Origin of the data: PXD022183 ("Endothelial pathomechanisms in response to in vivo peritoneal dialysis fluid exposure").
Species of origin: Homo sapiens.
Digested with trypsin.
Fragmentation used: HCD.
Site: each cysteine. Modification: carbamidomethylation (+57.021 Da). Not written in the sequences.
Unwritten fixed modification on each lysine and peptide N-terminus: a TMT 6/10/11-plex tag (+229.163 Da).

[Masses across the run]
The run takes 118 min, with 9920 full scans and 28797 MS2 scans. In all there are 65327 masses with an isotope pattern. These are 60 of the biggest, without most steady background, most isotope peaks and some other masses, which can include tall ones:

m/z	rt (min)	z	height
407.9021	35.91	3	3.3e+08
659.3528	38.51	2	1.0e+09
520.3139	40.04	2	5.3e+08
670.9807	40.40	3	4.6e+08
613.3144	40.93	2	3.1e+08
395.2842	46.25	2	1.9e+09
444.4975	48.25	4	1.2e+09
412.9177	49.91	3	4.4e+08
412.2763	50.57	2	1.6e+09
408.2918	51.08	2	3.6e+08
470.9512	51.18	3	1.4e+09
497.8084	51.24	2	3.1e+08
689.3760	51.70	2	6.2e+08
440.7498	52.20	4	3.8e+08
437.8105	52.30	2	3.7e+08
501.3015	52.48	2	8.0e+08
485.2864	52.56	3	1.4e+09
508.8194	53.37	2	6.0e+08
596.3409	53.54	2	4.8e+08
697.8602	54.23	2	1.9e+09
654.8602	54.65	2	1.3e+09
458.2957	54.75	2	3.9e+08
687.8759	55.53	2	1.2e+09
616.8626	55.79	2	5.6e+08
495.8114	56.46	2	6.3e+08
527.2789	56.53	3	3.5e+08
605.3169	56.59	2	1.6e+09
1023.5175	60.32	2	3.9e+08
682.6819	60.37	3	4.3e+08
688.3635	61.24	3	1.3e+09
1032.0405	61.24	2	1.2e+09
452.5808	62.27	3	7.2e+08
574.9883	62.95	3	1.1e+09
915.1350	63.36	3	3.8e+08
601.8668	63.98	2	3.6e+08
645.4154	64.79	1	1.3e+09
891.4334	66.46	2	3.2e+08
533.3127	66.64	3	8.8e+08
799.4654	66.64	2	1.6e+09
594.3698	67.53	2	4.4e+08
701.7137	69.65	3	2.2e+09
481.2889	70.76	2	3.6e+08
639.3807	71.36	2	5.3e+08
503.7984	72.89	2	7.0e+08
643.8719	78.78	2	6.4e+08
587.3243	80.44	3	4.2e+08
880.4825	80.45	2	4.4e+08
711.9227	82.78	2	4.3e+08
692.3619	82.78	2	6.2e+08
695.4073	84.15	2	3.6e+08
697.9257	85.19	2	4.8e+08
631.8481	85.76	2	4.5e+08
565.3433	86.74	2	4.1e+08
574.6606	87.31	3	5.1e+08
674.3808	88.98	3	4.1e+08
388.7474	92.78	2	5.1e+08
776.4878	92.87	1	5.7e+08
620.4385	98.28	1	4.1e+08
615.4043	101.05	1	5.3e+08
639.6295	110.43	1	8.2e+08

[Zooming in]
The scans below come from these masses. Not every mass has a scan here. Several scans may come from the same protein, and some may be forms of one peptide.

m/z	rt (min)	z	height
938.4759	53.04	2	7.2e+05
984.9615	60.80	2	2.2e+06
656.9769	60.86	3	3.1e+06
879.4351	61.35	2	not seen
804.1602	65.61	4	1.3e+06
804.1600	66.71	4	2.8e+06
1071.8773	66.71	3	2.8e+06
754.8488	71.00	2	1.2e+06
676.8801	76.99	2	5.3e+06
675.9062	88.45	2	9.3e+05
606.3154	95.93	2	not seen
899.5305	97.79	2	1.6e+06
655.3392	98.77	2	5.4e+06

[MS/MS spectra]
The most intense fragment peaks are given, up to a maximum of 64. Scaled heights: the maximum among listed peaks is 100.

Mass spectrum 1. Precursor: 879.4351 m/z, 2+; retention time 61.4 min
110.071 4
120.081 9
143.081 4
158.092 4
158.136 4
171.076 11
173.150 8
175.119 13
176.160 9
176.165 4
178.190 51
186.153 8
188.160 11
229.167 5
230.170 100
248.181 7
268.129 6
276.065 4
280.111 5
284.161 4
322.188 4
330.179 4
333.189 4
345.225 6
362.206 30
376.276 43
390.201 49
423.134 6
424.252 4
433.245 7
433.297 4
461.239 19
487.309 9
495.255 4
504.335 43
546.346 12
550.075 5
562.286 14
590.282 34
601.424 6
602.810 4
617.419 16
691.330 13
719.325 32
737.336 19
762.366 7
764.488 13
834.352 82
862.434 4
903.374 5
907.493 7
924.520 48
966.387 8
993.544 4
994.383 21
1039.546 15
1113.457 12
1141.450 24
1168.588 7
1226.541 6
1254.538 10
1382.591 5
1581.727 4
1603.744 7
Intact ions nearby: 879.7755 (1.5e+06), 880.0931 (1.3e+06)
Explained peaks: 376.276 is y1 +K, 504.335 is y2 +Q, 617.419 is y3 +I, 764.488 is y4 +F, 924.520 is y5 +C, 1039.546 is y6 +N(deam), 1168.588 is y7 +E, 390.201 is b1 +C, 461.239 is b2 +A, 590.282 is b3 +E, 719.325 is b4 +E, 834.352 is b5 +N(deam), 994.383 is b6 +C, 1141.450 is b7 +F, 1254.538 is b8 +I, 1382.591 is b9 +Q, 487.309 is y2-NH3, 907.493 is y5-NH3, 362.206 is a1, 433.245 is a2, 562.286 is a3, 691.330 is a4, 966.387 is a6, 1113.457 is a7, 1226.541 is a8, 276.065 is int N(deam)C, 423.134 is int N(deam)CF, 120.081 is imm(F), 230.170 is whole tag
Ranked matches:
- CAEEN(deam)CFIQK, 99%
From: Complement C3 (C3, P01024)

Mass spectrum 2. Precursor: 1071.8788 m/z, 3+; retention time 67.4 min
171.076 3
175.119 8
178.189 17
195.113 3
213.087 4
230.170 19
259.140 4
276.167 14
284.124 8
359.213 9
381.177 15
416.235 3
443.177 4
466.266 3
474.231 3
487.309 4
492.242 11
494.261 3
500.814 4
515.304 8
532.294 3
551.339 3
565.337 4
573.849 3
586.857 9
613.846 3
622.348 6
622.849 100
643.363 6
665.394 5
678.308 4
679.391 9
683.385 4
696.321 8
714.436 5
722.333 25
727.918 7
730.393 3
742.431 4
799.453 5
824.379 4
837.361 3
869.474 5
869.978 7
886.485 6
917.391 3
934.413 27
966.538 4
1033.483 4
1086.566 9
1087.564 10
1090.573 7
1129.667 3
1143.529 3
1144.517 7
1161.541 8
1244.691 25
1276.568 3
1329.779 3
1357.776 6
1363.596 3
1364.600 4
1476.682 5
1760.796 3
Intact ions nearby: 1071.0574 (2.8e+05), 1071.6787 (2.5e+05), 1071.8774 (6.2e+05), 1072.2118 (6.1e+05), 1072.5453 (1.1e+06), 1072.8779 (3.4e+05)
Explained peaks: 175.119 is y1 +R, 276.167 is y2 +T, 492.242 is y4 +SE, 722.333 is y6 +TE, 837.361 is y7 +D, 934.413 is y8 +P, 1033.483 is y9 +V, 1161.541 is y10 +Q, 1276.568 is y11 +D, 1363.596 is y12 +S, 1476.682 is y13 +L, 359.213 is b1 +E, 416.235 is b2 +G, 515.304 is b3 +V, 643.363 is b4 +Q, 500.814 is b5 2+ +K, 1129.667 is b6 +E, 565.337 is b6 2+, 1244.691 is b7 +D, 622.849 is b7 2+, 1357.776 is b8 +I, 679.391 is b8 2+, 727.918 is b9 2+ +P, 869.474 is b12 2+ +PAD, 259.140 is y2-NH3, 474.231 is y4-H2O, 917.391 is y8-NH3, 1143.529 is y10-H2O, 1144.517 is y10-NH3, 613.846 is b7-H2O 2+, 487.309 is a3, 1329.779 is a8, 195.113 is int PP, 213.087 is int PD, 284.124 is int PAD, 381.177 is int PPAD, 443.177 is int PDTE, 494.261 is int PPADL, 714.436 is int VQKE, 730.393 is int QKED, 230.170 is whole tag, 869.978 is b12 2+ isotope, 1364.600 is y12 isotope
Ranked matches:
- EGVQKEDIPPADLSDQVPDTESETR, 99%
From: Complement C3 (C3, P01024)

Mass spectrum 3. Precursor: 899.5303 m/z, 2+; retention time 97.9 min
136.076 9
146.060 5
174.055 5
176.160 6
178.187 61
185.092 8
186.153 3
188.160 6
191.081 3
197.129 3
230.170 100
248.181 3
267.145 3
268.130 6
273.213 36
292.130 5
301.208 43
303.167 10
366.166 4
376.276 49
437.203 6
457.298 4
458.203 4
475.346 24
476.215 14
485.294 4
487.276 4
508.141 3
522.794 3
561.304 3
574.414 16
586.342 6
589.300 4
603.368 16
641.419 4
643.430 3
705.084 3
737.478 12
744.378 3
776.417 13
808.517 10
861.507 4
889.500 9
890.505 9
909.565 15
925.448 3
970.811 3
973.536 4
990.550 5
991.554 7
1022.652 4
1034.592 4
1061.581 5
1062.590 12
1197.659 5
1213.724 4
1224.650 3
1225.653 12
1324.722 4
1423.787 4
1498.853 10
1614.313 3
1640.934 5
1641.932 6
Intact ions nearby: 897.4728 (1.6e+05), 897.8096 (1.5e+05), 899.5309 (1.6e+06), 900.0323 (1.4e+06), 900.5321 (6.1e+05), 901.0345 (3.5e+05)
Explained peaks: 376.276 is y1 +K, 475.346 is y2 +V, 574.414 is y3 +V, 737.478 is y4 +Y, 808.517 is y5 +A, 909.565 is y6 +T, 1022.652 is y7 +L, 301.208 is b1 +A, 485.294 is b3 +PS, 586.342 is b4 +T, 776.417 is b5 +W(kyn), 889.500 is b6 +L, 990.550 is b7 +T, 1061.581 is b8 +A, 1224.650 is b9 +Y, 273.213 is a1, 457.298 is a3, 861.507 is a6, 476.215 is int PSTW(kyn), 589.300 is int PSTW(kyn)L, 136.076 is imm(Y), 230.170 is whole tag, 890.505 is b6 isotope
Ranked matches:
- APSTW(kyn)LTAYVVK, 90%
From: Complement C3 (C3, P01024)

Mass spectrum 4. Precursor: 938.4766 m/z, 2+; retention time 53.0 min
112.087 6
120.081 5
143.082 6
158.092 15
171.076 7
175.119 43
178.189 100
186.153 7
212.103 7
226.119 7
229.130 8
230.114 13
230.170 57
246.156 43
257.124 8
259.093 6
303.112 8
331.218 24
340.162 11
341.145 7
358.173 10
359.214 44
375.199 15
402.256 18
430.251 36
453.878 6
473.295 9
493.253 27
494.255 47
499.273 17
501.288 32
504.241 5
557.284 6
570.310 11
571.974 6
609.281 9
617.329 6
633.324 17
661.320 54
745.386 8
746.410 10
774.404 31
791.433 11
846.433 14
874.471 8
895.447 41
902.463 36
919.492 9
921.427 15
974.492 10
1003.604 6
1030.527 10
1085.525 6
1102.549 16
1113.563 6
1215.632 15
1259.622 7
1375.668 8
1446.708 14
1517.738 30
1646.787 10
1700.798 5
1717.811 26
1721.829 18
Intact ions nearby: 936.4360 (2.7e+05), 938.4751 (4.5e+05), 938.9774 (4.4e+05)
Explained peaks: 175.119 is y1 +R, 246.156 is y2 +A, 375.199 is y3 +E, 504.241 is y4 +E, 617.329 is y5 +I, 745.386 is y6 +Q, 846.433 is y7 +T, 974.492 is y8 +Q, 1102.549 is y9 +Q, 1215.632 is y10 +L, 1375.668 is y11 +C, 1446.708 is y12 +A, 1517.738 is y13 +A, 359.214 is b1 +E, 430.251 is b2 +A, 501.288 is b3 +A, 661.320 is b4 +C, 774.404 is b5 +L, 902.463 is b6 +Q, 1030.527 is b7 +Q, 1259.622 is b9 +TQ, 158.092 is y1-NH3, 229.130 is y2-NH3, 358.173 is y3-NH3, 1085.525 is y9-NH3, 1113.563 is b8-H2O, 331.218 is a1, 402.256 is a2, 473.295 is a3, 633.324 is a4, 746.410 is a5, 874.471 is a6, 143.082 is int AA, 212.103 is int QT-H2O, 230.114 is int QT, 257.124 is int QQ, 259.093 is int EE, 303.112 is int AAC, 112.087 is imm(R-NH3), 230.170 is whole tag
Ranked matches:
- EAACLQQTQIEEAR, 99%
From: Agrin (AGRN, O00468)

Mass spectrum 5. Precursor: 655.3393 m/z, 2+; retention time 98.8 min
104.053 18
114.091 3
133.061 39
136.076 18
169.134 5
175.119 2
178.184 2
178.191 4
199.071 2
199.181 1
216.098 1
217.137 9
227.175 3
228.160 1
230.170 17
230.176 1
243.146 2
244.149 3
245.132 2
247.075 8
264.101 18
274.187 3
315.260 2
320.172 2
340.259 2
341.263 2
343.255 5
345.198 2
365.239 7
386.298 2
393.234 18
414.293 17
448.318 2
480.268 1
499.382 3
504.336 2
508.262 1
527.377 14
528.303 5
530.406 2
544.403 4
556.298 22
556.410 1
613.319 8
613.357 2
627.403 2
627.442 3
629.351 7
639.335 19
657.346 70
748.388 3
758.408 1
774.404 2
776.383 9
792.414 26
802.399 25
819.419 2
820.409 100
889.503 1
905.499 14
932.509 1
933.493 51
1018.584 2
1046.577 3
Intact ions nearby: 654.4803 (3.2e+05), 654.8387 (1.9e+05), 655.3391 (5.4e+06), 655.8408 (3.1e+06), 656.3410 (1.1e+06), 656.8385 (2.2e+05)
Explained peaks: 133.061 is y1 +N, 264.101 is y2 +M, 393.234 is b1 +Y, 556.298 is b2 +Y, 657.346 is b3 +T, 820.409 is b4 +Y, 933.493 is b5 +L, 1046.577 is b6 +I, 247.075 is y2-NH3, 639.335 is b3-H2O, 802.399 is b4-H2O, 365.239 is a1, 528.303 is a2, 629.351 is a3, 792.414 is a4, 905.499 is a5, 1018.584 is a6, 199.181 is int LI-CO, 217.137 is int IM-CO, 227.175 is int LI, 245.132 is int IM, 104.053 is imm(M), 136.076 is imm(Y), 230.170 is whole tag
Ranked matches:
- YYTYLIMN, 99%
From: Complement C3 (C3, P01024)

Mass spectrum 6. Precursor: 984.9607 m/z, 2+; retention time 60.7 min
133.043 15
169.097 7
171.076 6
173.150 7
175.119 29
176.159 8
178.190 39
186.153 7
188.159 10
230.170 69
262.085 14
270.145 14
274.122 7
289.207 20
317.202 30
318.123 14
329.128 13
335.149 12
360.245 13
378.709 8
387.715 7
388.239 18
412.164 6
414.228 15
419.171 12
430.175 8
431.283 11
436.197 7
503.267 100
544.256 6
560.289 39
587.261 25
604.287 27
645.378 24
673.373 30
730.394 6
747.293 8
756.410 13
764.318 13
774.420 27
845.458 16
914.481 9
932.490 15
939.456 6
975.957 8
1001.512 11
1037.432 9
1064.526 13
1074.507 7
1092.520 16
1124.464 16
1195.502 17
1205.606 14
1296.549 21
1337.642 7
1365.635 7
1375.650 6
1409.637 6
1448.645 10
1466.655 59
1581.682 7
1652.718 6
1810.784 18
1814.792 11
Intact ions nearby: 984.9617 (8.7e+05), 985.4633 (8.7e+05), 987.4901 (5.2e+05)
Explained peaks: 175.119 is y1 +R, 335.149 is y2 +C, 436.197 is y3 +T, 604.287 is y5 +PA, 764.318 is y6 +C, 1037.432 is y8 +CL, 1124.464 is y9 +S, 1195.502 is y10 +A, 1296.549 is y11 +T, 1409.637 is y12 +L, 1466.655 is y13 +G, 1581.682 is y14 +D, 1652.718 is y15 +A, 317.202 is b1 +S, 388.239 is b2 +A, 503.267 is b3 +D, 560.289 is b4 +G, 673.373 is b5 +L, 774.420 is b6 +T, 845.458 is b7 +A, 932.490 is b8 +S, 1092.520 is b9 +C, 1205.606 is b10 +L, 1365.635 is b11 +C, 318.123 is y2-NH3, 419.171 is y3-NH3, 587.261 is y5-NH3, 747.293 is y6-NH3, 1448.645 is y13-H2O, 756.410 is b6-H2O, 914.481 is b8-H2O, 1074.507 is b9-H2O, 289.207 is a1, 360.245 is a2, 645.378 is a5, 1064.526 is a9, 1337.642 is a11, 975.957 is precursor-H2O 2+, 169.097 is int PA, 262.085 is int TC, 270.145 is int PAT, 274.122 is int CL, 329.128 is int CPA, 430.175 is int CPAT, 133.043 is imm(C(cam)), 230.170 is whole tag
Ranked matches:
- SADGLTASCLCPATCR, 99%
From: Agrin (AGRN, O00468)

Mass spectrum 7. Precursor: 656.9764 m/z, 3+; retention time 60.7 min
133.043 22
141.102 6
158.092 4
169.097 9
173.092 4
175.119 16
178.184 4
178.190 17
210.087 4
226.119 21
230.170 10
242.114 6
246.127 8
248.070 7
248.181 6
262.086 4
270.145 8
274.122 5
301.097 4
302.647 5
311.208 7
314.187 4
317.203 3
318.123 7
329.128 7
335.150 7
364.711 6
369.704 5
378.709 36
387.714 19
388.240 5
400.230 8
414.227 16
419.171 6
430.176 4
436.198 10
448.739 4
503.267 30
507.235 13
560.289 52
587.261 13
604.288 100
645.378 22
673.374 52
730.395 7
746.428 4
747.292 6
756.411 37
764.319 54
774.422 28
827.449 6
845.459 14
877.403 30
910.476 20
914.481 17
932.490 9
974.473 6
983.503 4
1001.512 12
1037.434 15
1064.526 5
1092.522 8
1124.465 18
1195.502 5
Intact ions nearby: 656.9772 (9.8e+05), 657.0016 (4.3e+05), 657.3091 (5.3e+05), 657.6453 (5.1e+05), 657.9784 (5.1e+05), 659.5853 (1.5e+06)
Same neutral mass as scan 6, in a different charge state and at about the same time. Recurring here: scan 6's y1, y2, y3, y5, y6, y8, y9 and y10.
Explained peaks: 175.119 is y1 +R, 335.150 is y2 +C, 436.198 is y3 +T, 507.235 is y4 +A, 604.288 is y5 +P, 302.647 is y5 2+, 764.319 is y6 +C, 877.403 is y7 +L, 1037.434 is y8 +C, 1124.465 is y9 +S, 1195.502 is y10 +A, 317.203 is b1 +S, 388.240 is b2 +A, 503.267 is b3 +D, 560.289 is b4 +G, 673.374 is b5 +L, 774.422 is b6 +T, 845.459 is b7 +A, 932.490 is b8 +S, 1092.522 is b9 +C, 158.092 is y1-NH3, 318.123 is y2-NH3, 419.171 is y3-NH3, 210.087 is y3-NH3 2+, 587.261 is y5-NH3, 747.292 is y6-NH3, 756.411 is b6-H2O, 827.449 is b7-H2O, 914.481 is b8-H2O, 645.378 is a5, 746.428 is a6, 1064.526 is a9, 141.102 is int PA-CO, 169.097 is int PA, 173.092 is int TA, 246.127 is int CL-CO, 248.070 is int SC, 262.086 is int TC, 270.145 is int PAT, 274.122 is int CL, 329.128 is int CPA, 430.176 is int CPAT, 133.043 is imm(C(cam)), 230.170 is whole tag
Ranked matches:
- SADGLTASCLCPATCR, 99%
From: Agrin (AGRN, O00468)

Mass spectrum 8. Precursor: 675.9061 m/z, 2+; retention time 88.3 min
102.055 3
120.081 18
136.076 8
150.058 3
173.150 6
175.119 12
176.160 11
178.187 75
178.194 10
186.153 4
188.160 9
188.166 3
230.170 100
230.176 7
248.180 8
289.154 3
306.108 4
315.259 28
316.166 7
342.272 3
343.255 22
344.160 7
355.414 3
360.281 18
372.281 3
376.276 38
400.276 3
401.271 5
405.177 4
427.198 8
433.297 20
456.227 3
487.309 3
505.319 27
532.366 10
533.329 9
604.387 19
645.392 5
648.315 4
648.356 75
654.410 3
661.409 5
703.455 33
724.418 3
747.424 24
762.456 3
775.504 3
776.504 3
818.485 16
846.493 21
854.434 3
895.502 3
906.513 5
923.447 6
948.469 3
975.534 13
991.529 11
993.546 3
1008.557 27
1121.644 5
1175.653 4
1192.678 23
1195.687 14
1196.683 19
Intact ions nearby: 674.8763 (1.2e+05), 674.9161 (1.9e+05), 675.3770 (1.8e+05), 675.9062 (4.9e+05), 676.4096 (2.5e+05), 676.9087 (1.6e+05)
Explained peaks: 376.276 is y1 +K, 505.319 is y2 +E, 604.387 is y3 +V, 703.455 is y4 +V, 818.485 is y5 +D, 1008.557 is y6 +W(kyn), 343.255 is b1 +I, 533.329 is b2 +W(kyn), 648.356 is b3 +D, 747.424 is b4 +V, 846.493 is b5 +V, 975.534 is b6 +E, 487.309 is y2-H2O, 991.529 is y6-NH3, 315.259 is a1, 306.108 is int W(kyn)D, 405.177 is int W(kyn)DV, 102.055 is imm(E), 230.170 is whole tag
Ranked matches:
- IW(kyn)DVVEK, 90%
From: Complement C3 (C3, P01024)

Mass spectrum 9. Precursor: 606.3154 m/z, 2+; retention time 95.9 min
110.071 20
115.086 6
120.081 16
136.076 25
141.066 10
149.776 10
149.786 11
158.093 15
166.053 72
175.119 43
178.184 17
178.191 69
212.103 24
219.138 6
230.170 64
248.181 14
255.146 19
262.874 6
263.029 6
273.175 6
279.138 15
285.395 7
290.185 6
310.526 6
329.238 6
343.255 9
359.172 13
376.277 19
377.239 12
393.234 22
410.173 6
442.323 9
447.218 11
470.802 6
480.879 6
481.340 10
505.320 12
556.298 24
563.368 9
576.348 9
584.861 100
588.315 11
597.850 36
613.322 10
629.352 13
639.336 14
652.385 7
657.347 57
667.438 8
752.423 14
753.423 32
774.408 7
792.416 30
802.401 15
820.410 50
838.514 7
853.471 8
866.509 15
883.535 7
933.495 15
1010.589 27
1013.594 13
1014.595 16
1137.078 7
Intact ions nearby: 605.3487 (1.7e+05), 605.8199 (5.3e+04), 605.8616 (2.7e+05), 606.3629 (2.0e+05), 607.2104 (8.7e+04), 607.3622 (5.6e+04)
Compared with scan 5, this peptide measures about 98.05 Da lighter. The peaks in common include that scan's b1, b2, b3, b4 and b5. Shifted by that mass: that scan's y2 to 166.053 (y1 here).
Explained peaks: 166.053 is y1 +M(ox), 279.138 is y2 +I, 393.234 is b1 +Y, 556.298 is b2 +Y, 657.347 is b3 +T, 820.410 is b4 +Y, 933.495 is b5 +L, 639.336 is b3-H2O, 802.401 is b4-H2O, 629.352 is a3, 792.416 is a4, 136.076 is imm(Y), 230.170 is whole tag
Ranked matches:
- YYTYLIM(ox), 99%
From: Complement C3 (C3, P01024)

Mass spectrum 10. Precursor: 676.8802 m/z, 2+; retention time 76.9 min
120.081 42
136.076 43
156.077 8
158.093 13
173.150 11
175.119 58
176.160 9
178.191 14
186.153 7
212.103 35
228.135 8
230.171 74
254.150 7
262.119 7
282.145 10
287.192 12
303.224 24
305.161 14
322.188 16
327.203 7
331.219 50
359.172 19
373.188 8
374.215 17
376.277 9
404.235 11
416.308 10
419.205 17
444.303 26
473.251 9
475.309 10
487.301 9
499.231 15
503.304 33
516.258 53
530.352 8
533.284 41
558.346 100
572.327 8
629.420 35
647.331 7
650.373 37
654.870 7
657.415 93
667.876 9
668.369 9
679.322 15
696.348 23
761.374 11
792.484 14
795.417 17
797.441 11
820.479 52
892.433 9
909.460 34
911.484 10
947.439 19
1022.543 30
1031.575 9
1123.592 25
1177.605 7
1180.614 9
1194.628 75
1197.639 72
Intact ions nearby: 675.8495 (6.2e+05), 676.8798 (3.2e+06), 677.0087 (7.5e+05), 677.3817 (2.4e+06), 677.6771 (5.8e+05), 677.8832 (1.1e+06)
Explained peaks: 175.119 is y1 +R, 322.188 is y2 +F, 533.284 is y4 +PN, 696.348 is y5 +Y, 795.417 is y6 +V, 909.460 is y7 +N, 1022.543 is y8 +I, 331.219 is b1 +T, 444.303 is b2 +I, 558.346 is b3 +N, 657.415 is b4 +V, 820.479 is b5 +Y, 1031.575 is b7 +PN, 158.093 is y1-NH3, 305.161 is y2-NH3, 419.205 is y3-NH3, 516.258 is y4-NH3, 679.322 is y5-NH3, 892.433 is y7-NH3, 303.224 is a1, 416.308 is a2, 530.352 is a3, 629.420 is a4, 792.484 is a5, 667.876 is precursor-H2O 2+, 668.369 is precursor-NH3 2+, 212.103 is int PN, 228.135 is int IN, 262.119 is int NF, 327.203 is int INV, 359.172 is int PNF, 120.081 is imm(F), 136.076 is imm(Y), 230.171 is whole tag
Ranked matches:
- TINVYPNFR, 99%
From: NADH dehydrogenase [ubiquinone] 1 beta subcomplex subunit 4 (NDUFB4, O95168)

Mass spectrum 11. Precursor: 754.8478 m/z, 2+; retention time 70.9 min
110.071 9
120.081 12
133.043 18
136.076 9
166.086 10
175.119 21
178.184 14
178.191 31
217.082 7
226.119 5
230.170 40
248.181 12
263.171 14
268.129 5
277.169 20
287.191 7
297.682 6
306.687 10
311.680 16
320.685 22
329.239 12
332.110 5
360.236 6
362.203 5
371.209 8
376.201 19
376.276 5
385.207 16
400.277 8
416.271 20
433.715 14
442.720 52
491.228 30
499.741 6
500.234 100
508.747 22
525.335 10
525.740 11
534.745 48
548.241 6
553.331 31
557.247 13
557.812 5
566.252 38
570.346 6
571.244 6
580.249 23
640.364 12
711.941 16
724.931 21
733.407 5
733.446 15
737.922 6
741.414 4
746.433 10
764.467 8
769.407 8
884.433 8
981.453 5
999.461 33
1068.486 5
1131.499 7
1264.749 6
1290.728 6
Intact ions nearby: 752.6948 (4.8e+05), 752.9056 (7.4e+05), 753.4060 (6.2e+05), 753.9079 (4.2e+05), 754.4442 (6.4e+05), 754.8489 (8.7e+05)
Explained peaks: 166.086 is y1 +F, 329.239 is b1 +V, 416.271 is b2 +S, 553.331 is b3 +H, 640.364 is b4 +S, 769.407 is b5 +E, 385.207 is b5 2+, 884.433 is b6 +D, 442.720 is b6 2+, 999.461 is b7 +D, 500.234 is b7 2+, 580.249 is b8 2+ +C, 376.201 is b5-H2O 2+, 433.715 is b6-H2O 2+, 981.453 is b7-H2O, 491.228 is b7-H2O 2+, 571.244 is b8-H2O 2+, 525.335 is a3, 741.414 is a5, 217.082 is int SE, 332.110 is int SED, 110.071 is imm(H), 120.081 is imm(F), 133.043 is imm(C(cam)), 230.170 is whole tag
Ranked matches:
- VSHSEDDCLAF, 99%
From: Complement C3 (C3, P01024)

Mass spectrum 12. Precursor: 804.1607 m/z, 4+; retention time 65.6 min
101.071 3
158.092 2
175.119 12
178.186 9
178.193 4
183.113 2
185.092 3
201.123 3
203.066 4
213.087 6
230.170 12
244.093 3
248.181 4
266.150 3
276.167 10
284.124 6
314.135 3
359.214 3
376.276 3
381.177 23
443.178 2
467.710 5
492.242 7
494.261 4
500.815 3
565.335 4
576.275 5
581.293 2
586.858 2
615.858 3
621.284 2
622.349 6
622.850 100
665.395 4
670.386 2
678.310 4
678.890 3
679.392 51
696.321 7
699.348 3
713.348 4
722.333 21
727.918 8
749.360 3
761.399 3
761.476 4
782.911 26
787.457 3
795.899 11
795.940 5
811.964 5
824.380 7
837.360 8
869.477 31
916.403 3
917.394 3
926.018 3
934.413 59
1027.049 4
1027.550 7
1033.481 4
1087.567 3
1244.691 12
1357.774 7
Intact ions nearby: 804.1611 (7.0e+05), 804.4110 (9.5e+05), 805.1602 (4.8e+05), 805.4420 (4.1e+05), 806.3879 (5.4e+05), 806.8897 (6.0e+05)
The same neutral mass as scan 2, in a different charge state, but 2 min earlier. Recurring here: scan 2's b12 2+, y1, y2, y4, y6, y7, y8 and y9.
Explained peaks: 175.119 is y1 +R, 276.167 is y2 +T, 492.242 is y4 +SE, 621.284 is y5 +E, 722.333 is y6 +T, 837.360 is y7 +D, 934.413 is y8 +P, 467.710 is y8 2+, 1033.481 is y9 +V, 359.214 is b1 +E, 500.815 is b5 2+, 565.335 is b6 2+ +E, 1244.691 is b7 +D, 622.850 is b7 2+, 1357.774 is b8 +I, 679.392 is b8 2+, 727.918 is b9 2+ +P, 811.964 is b11 2+ +PA, 869.477 is b12 2+ +D, 926.018 is b13 2+ +L, 1027.049 is b15 2+ +SD, 158.092 is y1-NH3, 916.403 is y8-H2O, 917.394 is y8-NH3, 670.386 is b8-H2O 2+, 183.113 is int LS-H2O, 185.092 is int PD-CO, 201.123 is int LS, 203.066 is int SD, 213.087 is int PD, 244.093 is int DQ, 266.150 is int PPA, 284.124 is int PAD, 314.135 is int PDT, 381.177 is int PPAD, 443.178 is int PDTE, 494.261 is int PPADL, 581.293 is int PPADLS, 101.071 is imm(Q), 230.170 is whole tag, 1027.550 is b15 2+ isotope
Ranked matches:
- EGVQKEDIPPADLSDQVPDTESETR, 99%
From: Complement C3 (C3, P01024)

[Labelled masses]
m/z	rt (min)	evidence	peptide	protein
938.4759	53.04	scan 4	EAACLQQTQIEEAR	AGRN
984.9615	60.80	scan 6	SADGLTASCLCPATCR	AGRN
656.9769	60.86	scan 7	SADGLTASCLCPATCR	AGRN
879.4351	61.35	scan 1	CAEEN(deam)CFIQK	C3
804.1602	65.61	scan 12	EGVQKEDIPPADLSDQVPDTESETR	C3
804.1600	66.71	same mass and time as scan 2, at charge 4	EGVQKEDIPPADLSDQVPDTESETR	C3
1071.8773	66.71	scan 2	EGVQKEDIPPADLSDQVPDTESETR	C3
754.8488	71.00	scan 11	VSHSEDDCLAF	C3
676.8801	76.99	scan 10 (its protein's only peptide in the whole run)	TINVYPNFR	NDUFB4 (rests on one peptide)
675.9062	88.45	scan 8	IW(kyn)DVVEK	C3
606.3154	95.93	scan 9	YYTYLIM(ox)	C3
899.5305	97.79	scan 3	APSTW(kyn)LTAYVVK	C3
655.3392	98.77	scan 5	YYTYLIMN	C3

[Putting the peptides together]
- Scans 1, 2, 3, 5, 8, 9, 11 and 12: 7 peptides of Complement C3 (C3, P01024). These scans cover residues 489-496, 616-622, 955-979, 1073-1084, 1451-1461 and 1513-1522 of its 1663 residues.
- Scans 4, 6 and 7: 2 peptides of Agrin (AGRN, O00468). These scans cover residues 262-277 and 647-660 of its 2068 residues.